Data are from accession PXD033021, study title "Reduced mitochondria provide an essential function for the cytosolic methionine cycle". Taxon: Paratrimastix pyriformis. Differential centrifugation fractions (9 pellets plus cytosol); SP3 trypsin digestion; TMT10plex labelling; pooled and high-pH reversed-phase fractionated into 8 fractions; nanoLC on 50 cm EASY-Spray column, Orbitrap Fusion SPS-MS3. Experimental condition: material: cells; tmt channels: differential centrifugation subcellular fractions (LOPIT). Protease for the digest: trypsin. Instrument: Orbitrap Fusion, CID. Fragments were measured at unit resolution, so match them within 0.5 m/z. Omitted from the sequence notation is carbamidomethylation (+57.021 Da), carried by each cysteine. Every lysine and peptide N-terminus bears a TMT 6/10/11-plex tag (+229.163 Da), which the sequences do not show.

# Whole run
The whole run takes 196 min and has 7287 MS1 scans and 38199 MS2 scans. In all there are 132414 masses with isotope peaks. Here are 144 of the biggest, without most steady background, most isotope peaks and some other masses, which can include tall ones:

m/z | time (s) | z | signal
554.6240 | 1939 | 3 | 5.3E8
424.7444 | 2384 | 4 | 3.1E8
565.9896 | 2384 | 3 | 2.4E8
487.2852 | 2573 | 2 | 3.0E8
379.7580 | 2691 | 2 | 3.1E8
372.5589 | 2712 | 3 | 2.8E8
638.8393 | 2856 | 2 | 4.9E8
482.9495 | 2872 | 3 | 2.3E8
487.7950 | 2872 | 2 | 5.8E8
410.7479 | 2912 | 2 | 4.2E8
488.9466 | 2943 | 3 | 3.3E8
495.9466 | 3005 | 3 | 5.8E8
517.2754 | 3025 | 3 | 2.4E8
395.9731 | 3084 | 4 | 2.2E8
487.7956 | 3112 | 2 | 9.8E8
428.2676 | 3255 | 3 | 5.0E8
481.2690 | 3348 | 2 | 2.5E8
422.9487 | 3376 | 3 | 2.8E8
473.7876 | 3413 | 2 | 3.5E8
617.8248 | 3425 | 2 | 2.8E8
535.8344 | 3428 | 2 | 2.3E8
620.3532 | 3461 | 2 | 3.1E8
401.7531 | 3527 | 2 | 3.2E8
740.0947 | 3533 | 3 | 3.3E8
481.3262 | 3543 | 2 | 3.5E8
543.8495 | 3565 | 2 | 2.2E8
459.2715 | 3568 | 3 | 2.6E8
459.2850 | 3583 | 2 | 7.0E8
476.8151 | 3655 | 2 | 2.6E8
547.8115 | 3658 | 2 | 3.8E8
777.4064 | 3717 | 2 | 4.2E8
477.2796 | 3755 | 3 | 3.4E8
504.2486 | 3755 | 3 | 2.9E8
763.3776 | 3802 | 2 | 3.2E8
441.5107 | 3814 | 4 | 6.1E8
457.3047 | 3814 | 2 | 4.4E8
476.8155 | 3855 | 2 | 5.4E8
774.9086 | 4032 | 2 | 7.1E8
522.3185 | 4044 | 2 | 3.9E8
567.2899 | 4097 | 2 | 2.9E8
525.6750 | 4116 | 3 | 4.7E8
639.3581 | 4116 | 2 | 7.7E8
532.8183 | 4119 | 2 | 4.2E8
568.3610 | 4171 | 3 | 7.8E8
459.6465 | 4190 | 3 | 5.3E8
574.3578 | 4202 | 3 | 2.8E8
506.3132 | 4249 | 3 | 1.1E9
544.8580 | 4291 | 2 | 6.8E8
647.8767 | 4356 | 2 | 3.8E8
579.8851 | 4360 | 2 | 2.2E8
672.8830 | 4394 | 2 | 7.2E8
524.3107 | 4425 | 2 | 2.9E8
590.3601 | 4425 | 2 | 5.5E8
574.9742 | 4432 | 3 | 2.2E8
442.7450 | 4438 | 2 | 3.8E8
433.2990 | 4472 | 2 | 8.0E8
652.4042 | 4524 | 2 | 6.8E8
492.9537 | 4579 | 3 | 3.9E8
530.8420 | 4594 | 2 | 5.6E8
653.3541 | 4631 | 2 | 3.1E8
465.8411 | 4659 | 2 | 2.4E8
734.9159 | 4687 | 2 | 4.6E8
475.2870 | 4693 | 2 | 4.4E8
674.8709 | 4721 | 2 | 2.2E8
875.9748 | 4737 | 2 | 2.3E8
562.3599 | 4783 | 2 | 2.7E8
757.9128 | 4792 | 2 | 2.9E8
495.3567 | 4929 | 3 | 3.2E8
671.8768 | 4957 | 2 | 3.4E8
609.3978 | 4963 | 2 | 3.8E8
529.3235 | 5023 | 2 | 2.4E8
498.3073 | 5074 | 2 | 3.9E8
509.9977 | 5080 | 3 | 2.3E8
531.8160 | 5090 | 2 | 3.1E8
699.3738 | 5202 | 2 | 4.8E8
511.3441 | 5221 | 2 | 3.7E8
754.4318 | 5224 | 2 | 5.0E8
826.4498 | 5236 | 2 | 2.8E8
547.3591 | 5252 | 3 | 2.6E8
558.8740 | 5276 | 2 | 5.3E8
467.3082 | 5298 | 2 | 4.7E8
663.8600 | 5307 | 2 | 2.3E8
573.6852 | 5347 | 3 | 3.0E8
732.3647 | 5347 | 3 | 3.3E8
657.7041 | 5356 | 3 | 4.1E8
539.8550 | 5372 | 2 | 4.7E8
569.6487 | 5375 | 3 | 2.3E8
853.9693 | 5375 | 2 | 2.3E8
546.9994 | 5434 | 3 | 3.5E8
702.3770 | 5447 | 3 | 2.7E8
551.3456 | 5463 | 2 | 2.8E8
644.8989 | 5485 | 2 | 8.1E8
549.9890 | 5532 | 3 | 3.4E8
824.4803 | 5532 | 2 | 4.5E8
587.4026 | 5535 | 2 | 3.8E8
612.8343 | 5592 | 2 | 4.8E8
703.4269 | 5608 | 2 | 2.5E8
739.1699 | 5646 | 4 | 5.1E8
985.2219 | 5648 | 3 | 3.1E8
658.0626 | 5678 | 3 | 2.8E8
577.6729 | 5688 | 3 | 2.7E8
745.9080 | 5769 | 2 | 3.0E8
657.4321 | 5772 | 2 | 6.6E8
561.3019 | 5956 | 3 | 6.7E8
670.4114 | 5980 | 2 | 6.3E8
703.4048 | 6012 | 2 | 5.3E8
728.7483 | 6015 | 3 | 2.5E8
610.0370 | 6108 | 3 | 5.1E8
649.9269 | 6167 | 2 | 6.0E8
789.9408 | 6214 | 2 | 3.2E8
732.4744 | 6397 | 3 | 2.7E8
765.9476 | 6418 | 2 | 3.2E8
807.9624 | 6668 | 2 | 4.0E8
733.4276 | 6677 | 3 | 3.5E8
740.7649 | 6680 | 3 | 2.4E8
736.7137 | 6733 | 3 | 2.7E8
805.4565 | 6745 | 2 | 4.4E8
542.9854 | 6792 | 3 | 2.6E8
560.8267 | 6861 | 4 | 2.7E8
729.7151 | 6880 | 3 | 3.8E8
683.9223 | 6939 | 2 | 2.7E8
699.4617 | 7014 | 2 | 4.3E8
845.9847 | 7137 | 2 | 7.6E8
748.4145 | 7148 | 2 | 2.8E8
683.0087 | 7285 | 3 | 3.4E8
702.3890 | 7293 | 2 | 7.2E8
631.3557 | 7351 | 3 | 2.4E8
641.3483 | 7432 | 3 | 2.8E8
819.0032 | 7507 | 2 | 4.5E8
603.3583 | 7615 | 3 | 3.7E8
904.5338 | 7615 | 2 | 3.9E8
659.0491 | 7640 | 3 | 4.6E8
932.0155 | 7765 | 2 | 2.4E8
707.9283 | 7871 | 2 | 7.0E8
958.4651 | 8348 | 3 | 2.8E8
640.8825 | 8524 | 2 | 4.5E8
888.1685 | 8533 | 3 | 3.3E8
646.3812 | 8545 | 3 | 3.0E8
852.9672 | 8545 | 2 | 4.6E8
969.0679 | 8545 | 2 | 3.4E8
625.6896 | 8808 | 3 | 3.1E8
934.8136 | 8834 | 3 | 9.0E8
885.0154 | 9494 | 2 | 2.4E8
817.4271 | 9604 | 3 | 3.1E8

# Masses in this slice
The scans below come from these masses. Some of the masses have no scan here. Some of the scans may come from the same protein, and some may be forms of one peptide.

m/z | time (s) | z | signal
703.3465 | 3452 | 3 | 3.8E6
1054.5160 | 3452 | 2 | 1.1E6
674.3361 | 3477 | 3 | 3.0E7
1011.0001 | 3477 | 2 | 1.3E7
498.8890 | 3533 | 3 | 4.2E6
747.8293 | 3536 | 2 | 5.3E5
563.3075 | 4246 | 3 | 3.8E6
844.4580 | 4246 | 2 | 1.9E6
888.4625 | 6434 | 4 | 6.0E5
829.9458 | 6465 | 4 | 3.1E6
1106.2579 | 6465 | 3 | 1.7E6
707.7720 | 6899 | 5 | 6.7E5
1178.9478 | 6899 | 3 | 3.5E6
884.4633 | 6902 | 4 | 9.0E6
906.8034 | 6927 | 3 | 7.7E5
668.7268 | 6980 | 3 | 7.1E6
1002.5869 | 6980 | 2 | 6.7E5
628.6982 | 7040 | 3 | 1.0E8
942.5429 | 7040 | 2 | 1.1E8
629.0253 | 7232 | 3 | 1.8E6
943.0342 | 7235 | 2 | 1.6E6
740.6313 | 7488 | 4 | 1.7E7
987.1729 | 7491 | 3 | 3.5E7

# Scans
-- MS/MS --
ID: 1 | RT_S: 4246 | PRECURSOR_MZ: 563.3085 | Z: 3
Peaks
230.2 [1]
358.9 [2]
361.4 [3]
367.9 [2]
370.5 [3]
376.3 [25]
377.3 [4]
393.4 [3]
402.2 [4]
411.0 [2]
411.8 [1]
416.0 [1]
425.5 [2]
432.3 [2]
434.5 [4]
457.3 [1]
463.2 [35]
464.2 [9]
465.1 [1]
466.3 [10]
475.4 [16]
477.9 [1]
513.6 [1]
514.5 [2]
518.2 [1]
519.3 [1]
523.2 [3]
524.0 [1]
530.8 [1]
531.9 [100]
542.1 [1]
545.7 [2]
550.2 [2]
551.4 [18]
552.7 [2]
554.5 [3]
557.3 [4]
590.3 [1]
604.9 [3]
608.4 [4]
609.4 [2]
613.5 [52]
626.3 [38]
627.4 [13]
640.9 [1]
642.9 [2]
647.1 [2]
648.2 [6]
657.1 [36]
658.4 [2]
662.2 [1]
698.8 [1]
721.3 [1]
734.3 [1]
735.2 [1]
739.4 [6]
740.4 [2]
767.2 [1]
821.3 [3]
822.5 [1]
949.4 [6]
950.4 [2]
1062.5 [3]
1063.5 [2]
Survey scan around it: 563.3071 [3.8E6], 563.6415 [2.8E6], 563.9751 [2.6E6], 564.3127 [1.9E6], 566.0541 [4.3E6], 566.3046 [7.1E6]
Peptide call: MASQSSQLYSK [0.99]
Peak assignments: 531.9 -> b8(2+), 613.5 -> b9(2+), 626.3 -> y3, 657.1 -> b10(2+), 463.2 -> y2, 376.3 -> y1, 475.4 -> b7(2+), 627.4 -> y3+i, 466.3 -> b7-H2O(2+), 464.2 -> y2+i, 739.4 -> y4, 949.4 -> b7, 377.3 -> y1+i, 434.5 -> y5(2+), 402.2 -> b6-H2O(2+), 557.3 -> precursor-H2O(3+), 821.3 -> b6, 1062.5 -> b8, 950.4 -> b7+i, 367.9 -> b5(2+), 740.4 -> y4+i, 1063.5 -> b8+i

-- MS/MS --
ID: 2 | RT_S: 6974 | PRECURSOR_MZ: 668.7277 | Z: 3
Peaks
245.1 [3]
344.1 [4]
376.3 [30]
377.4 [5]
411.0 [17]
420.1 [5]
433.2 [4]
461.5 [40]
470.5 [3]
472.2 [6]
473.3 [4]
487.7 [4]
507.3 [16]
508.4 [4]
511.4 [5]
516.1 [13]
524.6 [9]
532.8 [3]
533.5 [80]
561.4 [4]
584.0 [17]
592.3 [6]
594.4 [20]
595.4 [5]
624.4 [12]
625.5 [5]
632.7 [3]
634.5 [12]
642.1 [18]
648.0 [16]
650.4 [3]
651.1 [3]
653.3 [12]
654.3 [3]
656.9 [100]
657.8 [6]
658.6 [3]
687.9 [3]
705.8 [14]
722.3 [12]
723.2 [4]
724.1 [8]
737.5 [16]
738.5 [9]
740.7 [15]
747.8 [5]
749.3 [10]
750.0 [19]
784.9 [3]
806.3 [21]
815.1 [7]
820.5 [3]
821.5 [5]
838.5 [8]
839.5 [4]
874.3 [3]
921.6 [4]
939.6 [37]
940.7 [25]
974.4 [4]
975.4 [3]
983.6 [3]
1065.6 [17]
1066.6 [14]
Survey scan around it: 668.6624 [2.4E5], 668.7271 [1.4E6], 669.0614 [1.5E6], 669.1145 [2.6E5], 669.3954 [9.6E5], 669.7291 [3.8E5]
Peptide call: APILITTPM(ox)VQSMK [0.99]
Peak assignments: 533.5 -> y7(2+), 461.5 -> b7-H2O(2+), 939.6 -> b7, 376.3 -> y1, 940.7 -> b7+i, 594.4 -> y3, 642.1 -> b10(2+), 584.0 -> y8(2+), 1065.6 -> y7, 507.3 -> y2, 737.5 -> b5, 705.8 -> b11(2+), 1066.6 -> y7+i, 722.3 -> y4, 624.4 -> b4, 634.5 -> y9(2+), 749.3 -> b12(2+), 738.5 -> b5+i, 838.5 -> b6, 815.1 -> b13(2+), 592.3 -> b9(2+), 377.4 -> y1+i, 821.5 -> y5, 511.4 -> b3, 595.4 -> y3+i, 625.5 -> b4+i, 508.4 -> y2+i, 839.5 -> b6+i, 723.2 -> y4+i, 921.6 -> b7-H2O, 820.5 -> b6-H2O

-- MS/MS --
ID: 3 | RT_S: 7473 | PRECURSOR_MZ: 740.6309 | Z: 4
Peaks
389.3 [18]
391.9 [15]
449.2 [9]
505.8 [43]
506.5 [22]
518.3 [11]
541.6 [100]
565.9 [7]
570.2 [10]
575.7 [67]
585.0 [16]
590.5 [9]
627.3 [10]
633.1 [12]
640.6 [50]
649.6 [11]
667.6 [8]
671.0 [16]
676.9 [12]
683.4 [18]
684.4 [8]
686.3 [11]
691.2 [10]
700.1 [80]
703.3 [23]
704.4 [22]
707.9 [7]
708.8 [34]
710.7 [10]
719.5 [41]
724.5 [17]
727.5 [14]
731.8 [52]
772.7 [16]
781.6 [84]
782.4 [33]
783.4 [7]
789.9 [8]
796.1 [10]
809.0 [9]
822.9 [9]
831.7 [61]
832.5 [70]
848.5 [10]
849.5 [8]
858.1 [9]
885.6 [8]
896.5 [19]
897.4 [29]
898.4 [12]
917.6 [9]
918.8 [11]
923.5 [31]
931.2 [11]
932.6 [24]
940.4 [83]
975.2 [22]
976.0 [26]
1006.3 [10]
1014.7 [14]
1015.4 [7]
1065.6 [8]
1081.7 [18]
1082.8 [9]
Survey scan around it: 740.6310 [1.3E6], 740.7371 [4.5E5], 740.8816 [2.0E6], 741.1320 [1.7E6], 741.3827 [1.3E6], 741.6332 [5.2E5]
Peptide call: PGSVIVDLASETGGNCQLTQQGETIR [0.99]
Peak assignments: 781.6 -> y14(2+), 940.4 -> y17(2+), 831.7 -> y7, 719.5 -> b13-H2O(2+), 897.4 -> b7, 932.6 -> y8, 703.3 -> y6, 896.5 -> y16(2+), 1081.7 -> b9, 389.3 -> y3, 683.4 -> b5, 1014.7 -> b18(2+), 898.4 -> b7+i, 518.3 -> y4, 570.2 -> b4, 1082.8 -> b9+i, 684.4 -> b5+i

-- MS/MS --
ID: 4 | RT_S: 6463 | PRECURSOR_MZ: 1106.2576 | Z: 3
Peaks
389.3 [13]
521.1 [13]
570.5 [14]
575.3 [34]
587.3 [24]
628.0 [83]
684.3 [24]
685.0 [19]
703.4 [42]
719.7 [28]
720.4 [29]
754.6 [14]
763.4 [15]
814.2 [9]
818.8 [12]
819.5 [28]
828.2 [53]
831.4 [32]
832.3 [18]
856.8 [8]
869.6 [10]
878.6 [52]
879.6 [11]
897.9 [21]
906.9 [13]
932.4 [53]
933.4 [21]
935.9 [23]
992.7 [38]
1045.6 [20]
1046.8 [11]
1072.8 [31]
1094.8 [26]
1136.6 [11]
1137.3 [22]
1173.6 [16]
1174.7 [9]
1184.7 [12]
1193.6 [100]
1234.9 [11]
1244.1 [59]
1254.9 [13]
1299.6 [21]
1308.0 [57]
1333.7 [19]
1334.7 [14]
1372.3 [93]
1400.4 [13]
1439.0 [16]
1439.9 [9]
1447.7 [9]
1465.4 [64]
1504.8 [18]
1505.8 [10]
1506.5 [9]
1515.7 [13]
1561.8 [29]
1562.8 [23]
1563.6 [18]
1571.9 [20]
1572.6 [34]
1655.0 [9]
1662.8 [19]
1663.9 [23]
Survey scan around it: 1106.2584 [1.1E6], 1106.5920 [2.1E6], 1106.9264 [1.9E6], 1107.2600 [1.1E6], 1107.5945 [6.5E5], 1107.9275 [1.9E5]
Relative to scan 3, the neutral mass is about 357.26 Da heavier. The peaks in common include scan 3's y3, y6, y7 and y8. Shifted by that mass, divided by the ion's charge: that scan's b7 to 1254.9 (b8 here), b9 to 1439.0 (b10 here), b18(2+) to 1193.6 (b19(2+) here).
Peptide call: KPGSVIVDLASETGGNCQLTQQGETIR [0.99]
Peak assignments: 1193.6 -> b19(2+), 628.0 -> b8(2+), 1244.1 -> b20(2+), 1308.0 -> b21(2+), 932.4 -> y8, 828.2 -> b12(2+), 878.6 -> b13(2+), 703.4 -> y6, 992.7 -> b16(2+), 575.3 -> y5, 831.4 -> y7, 1072.8 -> b17(2+), 1561.8 -> y14, 587.3 -> b1, 684.3 -> b2 or b9(2+), 1562.8 -> y14+i, 1663.9 -> y15+i, 935.9 -> b15(2+), 933.4 -> y8+i, 1571.9 -> b26(2+), 1045.6 -> y9, 1333.7 -> y11, 1662.8 -> y15, 832.3 -> y7+i, 1504.8 -> y13, 1439.0 -> b10, 1173.6 -> y10, 763.4 -> b11(2+), 570.5 -> b7(2+), 1334.7 -> y11+i, 1515.7 -> b25(2+), 1400.4 -> b23(2+), 521.1 -> b6(2+), 389.3 -> y3, 1254.9 -> b8, 906.9 -> b14(2+), 1136.6 -> b18(2+), 1234.9 -> b20-H2O(2+), 1505.8 -> y13+i, 869.6 -> b13-H2O(2+), 1439.9 -> b10+i, 1655.0 -> b12, 1447.7 -> y12, 1174.7 -> y10+i

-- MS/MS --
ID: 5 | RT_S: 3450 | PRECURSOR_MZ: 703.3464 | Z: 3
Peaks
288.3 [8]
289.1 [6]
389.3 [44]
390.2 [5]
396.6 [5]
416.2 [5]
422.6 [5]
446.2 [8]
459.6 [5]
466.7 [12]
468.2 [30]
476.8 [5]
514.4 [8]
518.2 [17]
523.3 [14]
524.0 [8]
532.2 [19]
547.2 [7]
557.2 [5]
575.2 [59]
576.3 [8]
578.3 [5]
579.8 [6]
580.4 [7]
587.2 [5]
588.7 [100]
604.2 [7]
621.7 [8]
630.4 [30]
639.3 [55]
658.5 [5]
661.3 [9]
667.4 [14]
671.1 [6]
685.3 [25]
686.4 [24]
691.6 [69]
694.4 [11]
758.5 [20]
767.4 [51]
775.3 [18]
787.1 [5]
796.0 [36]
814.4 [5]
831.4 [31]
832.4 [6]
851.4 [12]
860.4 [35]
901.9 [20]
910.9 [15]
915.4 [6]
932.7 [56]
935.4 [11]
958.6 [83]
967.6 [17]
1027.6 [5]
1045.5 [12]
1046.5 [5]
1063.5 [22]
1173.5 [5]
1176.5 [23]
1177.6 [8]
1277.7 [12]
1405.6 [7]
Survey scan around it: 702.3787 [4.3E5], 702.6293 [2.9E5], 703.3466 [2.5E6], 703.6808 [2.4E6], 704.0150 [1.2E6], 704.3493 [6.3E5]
Against scan 3, this peptide measures about 851.48 Da lighter. The peaks in common include that scan's y3, y4 and y7. Moved by the same mass, divided by the ion's charge: that scan's b18(2+) to 588.7 (b9(2+) here).
Peptide call: SETGGNCQLTQQGETIR [0.99]
Peak assignments: 588.7 -> b9(2+), 958.6 -> b16-H2O(2+), 575.2 -> y5, 639.3 -> b10(2+), 767.4 -> b12(2+), 389.3 -> y3, 796.0 -> b13(2+), 860.4 -> b14(2+), 831.4 -> y7, 630.4 -> b10-H2O(2+), 468.2 -> b7(2+), 685.3 -> y6-H2O, 1176.5 -> b9, 1063.5 -> b8, 901.9 -> b15-H2O(2+), 758.5 -> b12-H2O(2+), 532.2 -> b8(2+), 775.3 -> b6, 967.6 -> b16(2+), 518.2 -> y4, 910.9 -> b15(2+), 523.3 -> y9(2+) or b8-H2O(2+), 667.4 -> y11(2+), 466.7 -> y8(2+), 1045.5 -> y9, 851.4 -> b14-H2O(2+), 935.4 -> b7, 694.4 -> b11-H2O(2+), 661.3 -> b5, 288.3 -> y2 or y5(2+), 1177.6 -> b9+i, 446.2 -> b2, 514.4 -> y9-H2O(2+), 604.2 -> b4, 547.2 -> b3, 1405.6 -> b11, 579.8 -> b9-H2O(2+), 832.4 -> y7+i, 915.4 -> y8-NH3, 1046.5 -> y9+i, 557.2 -> y5-H2O, 390.2 -> y3+i, 814.4 -> y7-NH3, 578.3 -> y10-H2O(2+), 1027.6 -> y9-H2O, 416.2 -> y7(2+), 1173.5 -> y10

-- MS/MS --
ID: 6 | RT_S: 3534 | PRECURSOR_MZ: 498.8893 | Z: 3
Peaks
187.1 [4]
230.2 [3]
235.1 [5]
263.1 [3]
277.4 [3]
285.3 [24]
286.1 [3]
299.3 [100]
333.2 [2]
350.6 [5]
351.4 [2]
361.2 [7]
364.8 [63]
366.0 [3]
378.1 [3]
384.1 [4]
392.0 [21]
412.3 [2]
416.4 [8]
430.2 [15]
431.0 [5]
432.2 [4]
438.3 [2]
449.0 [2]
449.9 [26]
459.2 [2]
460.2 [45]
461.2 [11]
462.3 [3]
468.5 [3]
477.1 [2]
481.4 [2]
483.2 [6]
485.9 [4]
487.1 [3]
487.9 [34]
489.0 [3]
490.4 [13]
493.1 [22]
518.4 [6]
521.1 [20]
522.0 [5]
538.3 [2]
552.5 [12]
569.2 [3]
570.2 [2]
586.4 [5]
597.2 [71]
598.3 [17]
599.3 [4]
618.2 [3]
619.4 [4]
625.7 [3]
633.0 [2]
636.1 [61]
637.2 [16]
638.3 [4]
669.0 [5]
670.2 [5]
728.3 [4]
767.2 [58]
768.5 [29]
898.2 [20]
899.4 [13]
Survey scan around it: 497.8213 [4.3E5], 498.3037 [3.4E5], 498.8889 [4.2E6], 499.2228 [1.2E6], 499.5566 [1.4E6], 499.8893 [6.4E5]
Peptide call: MVHMMDECGR [0.99]
Peak assignments: 299.3 -> b3(2+), 597.2 -> b3, 364.8 -> b4(2+), 636.1 -> y5, 767.2 -> y6, 460.2 -> b2, 487.9 -> b6(2+), 449.9 -> y7(2+), 493.1 -> precursor-H2O(3+), 392.0 -> y3, 898.2 -> y7, 521.1 -> y4, 598.3 -> b3+i, 637.2 -> y5+i, 430.2 -> b5(2+), 899.4 -> y7+i, 552.5 -> b7(2+), 461.2 -> b2+i, 361.2 -> b1, 522.0 -> y4+i, 384.1 -> y6(2+), 728.3 -> b4, 569.2 -> a3

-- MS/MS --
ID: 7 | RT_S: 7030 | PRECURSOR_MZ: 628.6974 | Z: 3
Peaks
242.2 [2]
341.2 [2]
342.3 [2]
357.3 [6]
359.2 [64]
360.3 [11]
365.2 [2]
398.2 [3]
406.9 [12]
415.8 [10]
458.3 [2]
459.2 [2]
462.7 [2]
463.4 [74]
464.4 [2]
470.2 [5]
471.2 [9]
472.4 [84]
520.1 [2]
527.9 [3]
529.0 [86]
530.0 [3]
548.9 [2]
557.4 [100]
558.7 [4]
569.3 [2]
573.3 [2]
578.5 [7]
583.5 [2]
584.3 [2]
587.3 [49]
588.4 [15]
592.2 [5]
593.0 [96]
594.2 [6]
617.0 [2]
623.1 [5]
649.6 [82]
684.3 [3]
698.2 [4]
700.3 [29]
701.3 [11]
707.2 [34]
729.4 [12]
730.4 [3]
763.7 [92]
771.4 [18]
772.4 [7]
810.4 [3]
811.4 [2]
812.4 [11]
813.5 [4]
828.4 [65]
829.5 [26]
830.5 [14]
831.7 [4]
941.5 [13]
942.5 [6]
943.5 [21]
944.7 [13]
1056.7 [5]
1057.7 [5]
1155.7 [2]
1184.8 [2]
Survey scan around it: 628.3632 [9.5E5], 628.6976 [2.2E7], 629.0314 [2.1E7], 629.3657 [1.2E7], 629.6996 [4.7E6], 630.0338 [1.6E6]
Peptide call: TQNGVTIIGAIDLPSR [0.99]
Peak assignments: 557.4 -> b9(2+), 593.0 -> b10(2+), 763.7 -> b13(2+), 529.0 -> b8(2+), 472.4 -> y4 or b7(2+), 649.6 -> b11(2+), 828.4 -> y8, 359.2 -> y3, 587.3 -> y5, 707.2 -> b12(2+), 700.3 -> y6, 829.5 -> y8+i, 943.5 -> b7, 771.4 -> y7, 588.4 -> y5+i, 941.5 -> y9, 944.7 -> b7+i, 729.4 -> b5, 812.4 -> b6-H2O or b14(2+), 360.3 -> y3+i, 701.3 -> y6+i, 415.8 -> b6(2+), 471.2 -> y9(2+), 772.4 -> y7+i, 578.5 -> y11(2+), 942.5 -> y9+i, 1056.7 -> b8, 730.4 -> b5+i, 527.9 -> y10(2+), 1184.8 -> b10, 1155.7 -> y11, 573.3 -> b3

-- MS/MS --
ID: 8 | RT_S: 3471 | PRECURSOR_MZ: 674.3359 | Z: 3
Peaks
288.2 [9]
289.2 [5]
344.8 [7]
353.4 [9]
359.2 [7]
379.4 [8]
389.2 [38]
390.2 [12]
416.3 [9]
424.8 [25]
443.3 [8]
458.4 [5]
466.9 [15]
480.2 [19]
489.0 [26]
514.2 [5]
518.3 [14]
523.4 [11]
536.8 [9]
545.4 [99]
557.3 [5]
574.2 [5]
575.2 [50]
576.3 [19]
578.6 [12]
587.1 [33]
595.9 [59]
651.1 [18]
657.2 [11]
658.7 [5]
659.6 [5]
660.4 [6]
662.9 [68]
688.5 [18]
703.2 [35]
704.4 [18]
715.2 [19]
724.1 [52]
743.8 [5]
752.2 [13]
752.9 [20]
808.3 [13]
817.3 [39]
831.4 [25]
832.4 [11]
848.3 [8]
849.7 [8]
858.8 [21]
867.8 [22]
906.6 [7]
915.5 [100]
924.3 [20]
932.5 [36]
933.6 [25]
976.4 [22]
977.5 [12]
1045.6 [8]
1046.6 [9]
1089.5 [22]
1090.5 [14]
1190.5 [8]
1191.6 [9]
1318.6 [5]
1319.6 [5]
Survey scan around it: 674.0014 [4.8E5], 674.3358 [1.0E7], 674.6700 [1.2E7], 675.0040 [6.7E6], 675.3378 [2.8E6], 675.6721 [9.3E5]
Compared with scan 5, the neutral mass is about 87.03 Da lighter. Recurring here: scan 5's y3, y4, y5, y7, y7(2+), y8(2+) and y9. Shifted by that mass, divided by the ion's charge: scan 5's b2 to 359.2 (b1 here), b5 to 574.2 (b4 here), b7 to 848.3 (b6 here), b7(2+) to 424.8 (b6(2+) here), b8 to 976.4 (b7 here).
Peptide call: ETGGNCQLTQQGETIR [0.99]
Peak assignments: 545.4 -> b8(2+), 595.9 -> b9(2+), 724.1 -> b11(2+) or y12(2+), 575.2 -> y5, 817.3 -> b13(2+), 389.2 -> y3, 932.5 -> y8, 703.2 -> y6, 587.1 -> y10(2+) or b9-H2O(2+), 831.4 -> y7, 424.8 -> b6(2+), 933.6 -> y8+i, 1089.5 -> b8, 976.4 -> b7, 867.8 -> b14(2+), 752.9 -> y13(2+), 924.3 -> b15(2+), 576.3 -> y5+i, 704.4 -> y6+i, 466.9 -> y8(2+), 518.3 -> y4, 1090.5 -> b8+i, 390.2 -> y3+i, 977.5 -> b7+i, 832.4 -> y7+i, 523.4 -> y9(2+), 288.2 -> y2, 416.3 -> y7(2+), 1190.5 -> b9, 1045.6 -> y9, 848.3 -> b6, 359.2 -> b1, 344.8 -> b5(2+), 574.2 -> b4, 514.2 -> y9-H2O(2+), 1319.6 -> b10+i, 1318.6 -> b10

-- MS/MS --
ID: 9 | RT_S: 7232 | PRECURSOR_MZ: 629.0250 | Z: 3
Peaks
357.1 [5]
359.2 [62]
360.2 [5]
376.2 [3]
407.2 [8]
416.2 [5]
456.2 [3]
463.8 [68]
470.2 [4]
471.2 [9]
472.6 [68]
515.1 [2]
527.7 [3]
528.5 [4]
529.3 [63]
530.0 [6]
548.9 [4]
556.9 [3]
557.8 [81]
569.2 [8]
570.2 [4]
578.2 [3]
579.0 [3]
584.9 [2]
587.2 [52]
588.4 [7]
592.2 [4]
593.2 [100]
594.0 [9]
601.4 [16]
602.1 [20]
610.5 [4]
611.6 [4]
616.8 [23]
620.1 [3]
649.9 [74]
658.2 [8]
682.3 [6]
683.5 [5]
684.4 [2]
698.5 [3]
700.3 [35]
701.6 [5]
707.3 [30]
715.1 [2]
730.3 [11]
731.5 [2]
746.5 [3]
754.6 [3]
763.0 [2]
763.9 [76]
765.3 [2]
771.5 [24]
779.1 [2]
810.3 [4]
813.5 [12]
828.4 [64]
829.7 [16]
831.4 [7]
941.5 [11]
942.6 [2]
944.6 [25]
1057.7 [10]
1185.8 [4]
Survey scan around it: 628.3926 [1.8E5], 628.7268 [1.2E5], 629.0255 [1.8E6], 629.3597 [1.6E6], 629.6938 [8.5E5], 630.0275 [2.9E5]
Compared with scan 7, this peptide measures about 0.98 Da heavier. The peaks in common include scan 7's b13(2+), y3, y5, y6, y7, y8, y9 and y9(2+).
Peptide call: TQN(deam)GVTIIGAIDLPSR [0.85]; else TQ(deam)NGVTIIGAIDLPSR [0.10]
Same sequence; the site is what is uncertain.
Peak assignments for the first candidate: 593.2 -> b10(2+), 557.8 -> b9(2+), 763.9 -> b13(2+), 649.9 -> b11(2+), 472.6 -> y4, 828.4 -> y8, 529.3 -> b8(2+), 359.2 -> y3, 587.2 -> y5, 700.3 -> y6, 707.3 -> b12(2+), 944.6 -> b7, 771.5 -> y7, 813.5 -> b6-H2O, 730.3 -> b5, 941.5 -> y9, 1057.7 -> b8, 471.2 -> y9(2+), 569.2 -> y5-H2O or y11-H2O(2+), 831.4 -> b6, 588.4 -> y5+i, 682.3 -> y6-H2O, 360.2 -> y3+i, 1185.8 -> b10, 942.6 -> y9+i, 731.5 -> b5+i

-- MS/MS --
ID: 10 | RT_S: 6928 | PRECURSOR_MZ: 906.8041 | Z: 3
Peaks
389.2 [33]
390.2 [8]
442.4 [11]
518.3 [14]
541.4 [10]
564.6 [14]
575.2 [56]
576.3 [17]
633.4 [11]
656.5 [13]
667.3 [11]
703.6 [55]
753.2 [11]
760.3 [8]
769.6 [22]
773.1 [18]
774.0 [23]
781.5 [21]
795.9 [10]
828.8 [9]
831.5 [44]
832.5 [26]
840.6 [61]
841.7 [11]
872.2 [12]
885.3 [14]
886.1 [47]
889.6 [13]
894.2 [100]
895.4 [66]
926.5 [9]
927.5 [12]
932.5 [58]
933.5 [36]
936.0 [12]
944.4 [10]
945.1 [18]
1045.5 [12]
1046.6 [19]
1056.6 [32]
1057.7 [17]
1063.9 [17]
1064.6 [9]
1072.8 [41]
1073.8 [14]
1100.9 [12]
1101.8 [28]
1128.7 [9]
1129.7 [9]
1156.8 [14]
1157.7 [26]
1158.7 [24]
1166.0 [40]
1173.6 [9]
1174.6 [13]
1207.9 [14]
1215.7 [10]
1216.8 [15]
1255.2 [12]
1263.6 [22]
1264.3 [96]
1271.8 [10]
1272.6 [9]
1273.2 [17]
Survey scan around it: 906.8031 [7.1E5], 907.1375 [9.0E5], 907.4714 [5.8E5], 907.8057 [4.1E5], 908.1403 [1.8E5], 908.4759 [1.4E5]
Against scan 3, the neutral mass is about 241.10 Da lighter. Recurring here: that scan's y3, y4, y6, y7, y8 and y14(2+). Moved by the same mass, divided by the ion's charge: scan 3's b5 to 442.4 (b2 here), b7 to 656.5 (b4 here), b9 to 840.6 (b6 here), b18(2+) to 894.2 (b15(2+) here).
Peptide call: VIVDLASETGGNCQLTQQGETIR [0.99]
Peak assignments: 894.2 -> b15(2+), 840.6 -> b6, 932.5 -> y8, 575.2 -> y5, 703.6 -> y6, 831.5 -> y7, 1072.8 -> b18(2+), 1166.0 -> b20(2+), 933.5 -> y8+i, 389.2 -> y3, 1056.6 -> b8, 832.5 -> y7+i, 1157.7 -> b9, 1158.7 -> b9+i, 769.6 -> b5, 781.5 -> y14(2+), 576.3 -> y5+i, 1057.7 -> b8+i, 518.3 -> y4, 656.5 -> b4, 1045.5 -> y9, 667.3 -> y11(2+), 753.2 -> y13(2+), 442.4 -> b2, 841.7 -> b6+i, 1271.8 -> b11, 944.4 -> b16(2+), 541.4 -> b3, 1173.6 -> y10, 1272.6 -> b11+i, 390.2 -> y3+i

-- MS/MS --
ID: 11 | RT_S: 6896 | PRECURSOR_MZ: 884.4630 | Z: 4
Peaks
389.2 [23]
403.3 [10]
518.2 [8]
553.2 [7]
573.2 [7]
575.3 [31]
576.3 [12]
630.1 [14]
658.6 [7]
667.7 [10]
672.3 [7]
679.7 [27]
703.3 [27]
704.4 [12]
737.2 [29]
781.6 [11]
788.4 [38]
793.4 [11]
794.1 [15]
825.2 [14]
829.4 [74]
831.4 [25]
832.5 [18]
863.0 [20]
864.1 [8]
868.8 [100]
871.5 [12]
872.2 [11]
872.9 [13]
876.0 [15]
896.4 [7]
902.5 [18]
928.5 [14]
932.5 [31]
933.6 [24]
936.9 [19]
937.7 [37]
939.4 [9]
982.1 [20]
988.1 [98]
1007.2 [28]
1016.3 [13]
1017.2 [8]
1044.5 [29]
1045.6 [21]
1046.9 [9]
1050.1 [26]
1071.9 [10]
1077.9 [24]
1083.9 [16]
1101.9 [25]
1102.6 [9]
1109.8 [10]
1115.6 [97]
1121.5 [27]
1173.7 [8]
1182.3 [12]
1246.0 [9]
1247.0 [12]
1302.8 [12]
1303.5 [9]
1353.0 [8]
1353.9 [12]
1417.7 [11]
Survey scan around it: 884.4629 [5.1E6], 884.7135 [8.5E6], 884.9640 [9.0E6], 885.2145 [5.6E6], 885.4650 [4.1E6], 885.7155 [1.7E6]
Relative to scan 4, the neutral mass is about 218.07 Da heavier. Recurring here: that scan's y3, y5, y6, y7, y8 and y10. Moved by the same mass, divided by the ion's charge: scan 4's b6(2+) to 630.1 (b8(2+) here), b12(2+) to 936.9 (b14(2+) here), b14(2+) to 1016.3 (b16(2+) here), b15(2+) to 1044.5 (b17(2+) here), b20(2+) to 1353.0 (b22(2+) here).
Peptide call: SMKPGSVIVDLASETGGNCQLTQQGETIR [0.99]
Peak assignments: 829.4 -> b12(2+), 788.4 -> b3-NH3, 575.3 -> y5, 932.5 -> y8, 1044.5 -> b17(2+), 1007.2 -> b16-H2O(2+), 703.3 -> y6, 831.4 -> y7, 389.2 -> y3, 936.9 -> b14(2+), 902.5 -> b4, 630.1 -> b8(2+), 1016.3 -> b16(2+), 576.3 -> y5+i, 704.4 -> y6+i, 793.4 -> b11(2+), 781.6 -> y14(2+), 403.3 -> b3(2+), 1353.0 -> b22(2+), 1173.7 -> y10, 518.2 -> y4, 896.4 -> y16(2+), 573.2 -> b7(2+)

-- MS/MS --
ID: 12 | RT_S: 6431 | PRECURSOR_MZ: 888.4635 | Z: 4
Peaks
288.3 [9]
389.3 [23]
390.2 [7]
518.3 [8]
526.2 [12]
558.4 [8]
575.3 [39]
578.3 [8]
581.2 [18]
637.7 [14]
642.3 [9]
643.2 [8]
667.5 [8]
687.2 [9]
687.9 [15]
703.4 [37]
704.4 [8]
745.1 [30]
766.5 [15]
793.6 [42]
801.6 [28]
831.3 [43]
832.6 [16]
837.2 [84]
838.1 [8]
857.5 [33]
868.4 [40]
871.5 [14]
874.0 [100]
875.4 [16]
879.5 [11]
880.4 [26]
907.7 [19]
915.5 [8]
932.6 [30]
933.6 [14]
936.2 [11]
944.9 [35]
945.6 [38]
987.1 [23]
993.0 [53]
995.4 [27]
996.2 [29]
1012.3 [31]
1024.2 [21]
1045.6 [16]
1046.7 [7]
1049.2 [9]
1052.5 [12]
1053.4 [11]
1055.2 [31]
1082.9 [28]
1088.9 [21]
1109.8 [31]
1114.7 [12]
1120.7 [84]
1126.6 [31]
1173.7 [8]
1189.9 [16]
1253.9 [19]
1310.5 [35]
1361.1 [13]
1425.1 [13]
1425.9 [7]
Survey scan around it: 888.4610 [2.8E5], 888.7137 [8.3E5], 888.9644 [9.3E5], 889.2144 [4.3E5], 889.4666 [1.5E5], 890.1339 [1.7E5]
Relative to scan 11, the neutral mass is about 16.00 Da heavier. The peaks in common include that scan's y3, y4, y5, y6, y7, y8 and y10. Shifted by that mass, divided by the ion's charge: scan 11's b7(2+) to 581.2, b8(2+) to 637.7, b11(2+) to 801.6, b12(2+) to 837.2, b14(2+) to 944.9.
Peptide call: SM(ox)KPGSVIVDLASETGGNCQLTQQGETIR [0.98]
Peak assignments: 837.2 -> b12(2+), 831.3 -> y7, 793.6 -> a3, 575.3 -> y5, 703.4 -> y6, 944.9 -> b14(2+), 1310.5 -> b21(2+), 1109.8 -> b18(2+), 932.6 -> y8, 745.1 -> b10(2+), 801.6 -> b11(2+), 995.4 -> b15(2+), 880.4 -> b13(2+), 389.3 -> y3, 1024.2 -> b16(2+), 1253.9 -> b20(2+), 581.2 -> b7(2+), 1189.9 -> b19(2+), 1045.6 -> y9, 687.9 -> b9(2+), 933.6 -> y8+i, 637.7 -> b8(2+), 1361.1 -> b22(2+), 1425.1 -> b23(2+), 1052.5 -> b17(2+), 936.2 -> b14-H2O(2+), 288.3 -> y2 or y5(2+), 1173.7 -> y10, 704.4 -> y6+i, 518.3 -> y4, 558.4 -> y5-NH3, 915.5 -> y8-NH3, 667.5 -> y11(2+), 390.2 -> y3+i, 1046.7 -> y9+i

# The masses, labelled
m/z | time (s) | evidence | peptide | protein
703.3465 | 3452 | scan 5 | SETGGNCQLTQQGETIR | NAD(P) transhydrogenase, mitochondrial (B0F474)
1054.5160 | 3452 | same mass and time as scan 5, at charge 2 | SETGGNCQLTQQGETIR | NAD(P) transhydrogenase, mitochondrial (B0F474)
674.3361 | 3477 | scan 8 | ETGGNCQLTQQGETIR | NAD(P) transhydrogenase, mitochondrial (B0F474)
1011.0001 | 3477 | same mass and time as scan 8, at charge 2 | ETGGNCQLTQQGETIR | NAD(P) transhydrogenase, mitochondrial (B0F474)
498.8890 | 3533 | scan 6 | MVHMMDECGR | NAD(P) transhydrogenase, mitochondrial (B0F474)
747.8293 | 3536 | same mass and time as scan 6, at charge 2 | MVHMMDECGR | NAD(P) transhydrogenase, mitochondrial (B0F474)
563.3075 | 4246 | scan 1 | MASQSSQLYSK | NAD(P) transhydrogenase, mitochondrial (B0F474)
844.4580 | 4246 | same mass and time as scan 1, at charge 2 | MASQSSQLYSK | NAD(P) transhydrogenase, mitochondrial (B0F474)
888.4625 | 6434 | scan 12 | SM(ox)KPGSVIVDLASETGGNCQLTQQGETIR | NAD(P) transhydrogenase, mitochondrial (B0F474)
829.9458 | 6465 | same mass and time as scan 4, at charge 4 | KPGSVIVDLASETGGNCQLTQQGETIR | NAD(P) transhydrogenase, mitochondrial (B0F474)
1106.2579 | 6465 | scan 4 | KPGSVIVDLASETGGNCQLTQQGETIR | NAD(P) transhydrogenase, mitochondrial (B0F474)
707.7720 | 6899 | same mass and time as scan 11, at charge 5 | SMKPGSVIVDLASETGGNCQLTQQGETIR | NAD(P) transhydrogenase, mitochondrial (B0F474)
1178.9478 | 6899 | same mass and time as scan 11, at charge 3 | SMKPGSVIVDLASETGGNCQLTQQGETIR | NAD(P) transhydrogenase, mitochondrial (B0F474)
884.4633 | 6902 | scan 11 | SMKPGSVIVDLASETGGNCQLTQQGETIR | NAD(P) transhydrogenase, mitochondrial (B0F474)
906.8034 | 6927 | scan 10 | VIVDLASETGGNCQLTQQGETIR | NAD(P) transhydrogenase, mitochondrial (B0F474)
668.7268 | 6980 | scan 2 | APILITTPM(ox)VQSMK | NAD(P) transhydrogenase, mitochondrial (B0F474)
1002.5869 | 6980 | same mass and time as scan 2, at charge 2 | APILITTPM(ox)VQSMK | NAD(P) transhydrogenase, mitochondrial (B0F474)
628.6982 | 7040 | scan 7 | TQNGVTIIGAIDLPSR | NAD(P) transhydrogenase, mitochondrial (B0F474)
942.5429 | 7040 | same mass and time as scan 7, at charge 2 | TQNGVTIIGAIDLPSR | NAD(P) transhydrogenase, mitochondrial (B0F474)
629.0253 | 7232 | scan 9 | TQN(deam)GVTIIGAIDLPSR (site uncertain) | NAD(P) transhydrogenase, mitochondrial (B0F474)
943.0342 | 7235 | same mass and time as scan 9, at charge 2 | TQN(deam)GVTIIGAIDLPSR (site uncertain) | NAD(P) transhydrogenase, mitochondrial (B0F474)
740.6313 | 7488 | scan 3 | PGSVIVDLASETGGNCQLTQQGETIR | NAD(P) transhydrogenase, mitochondrial (B0F474)
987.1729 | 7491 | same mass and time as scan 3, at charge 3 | PGSVIVDLASETGGNCQLTQQGETIR | NAD(P) transhydrogenase, mitochondrial (B0F474)

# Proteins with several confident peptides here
- Scans 1, 2, 3, 4, 5, 6, 7, 8, 9, 10, 11 and 12: 10 peptides of NAD(P) transhydrogenase, mitochondrial (PAPYR_8461, B0F474). These scans cover residues 804-870 and 872-881 of its 1151 residues.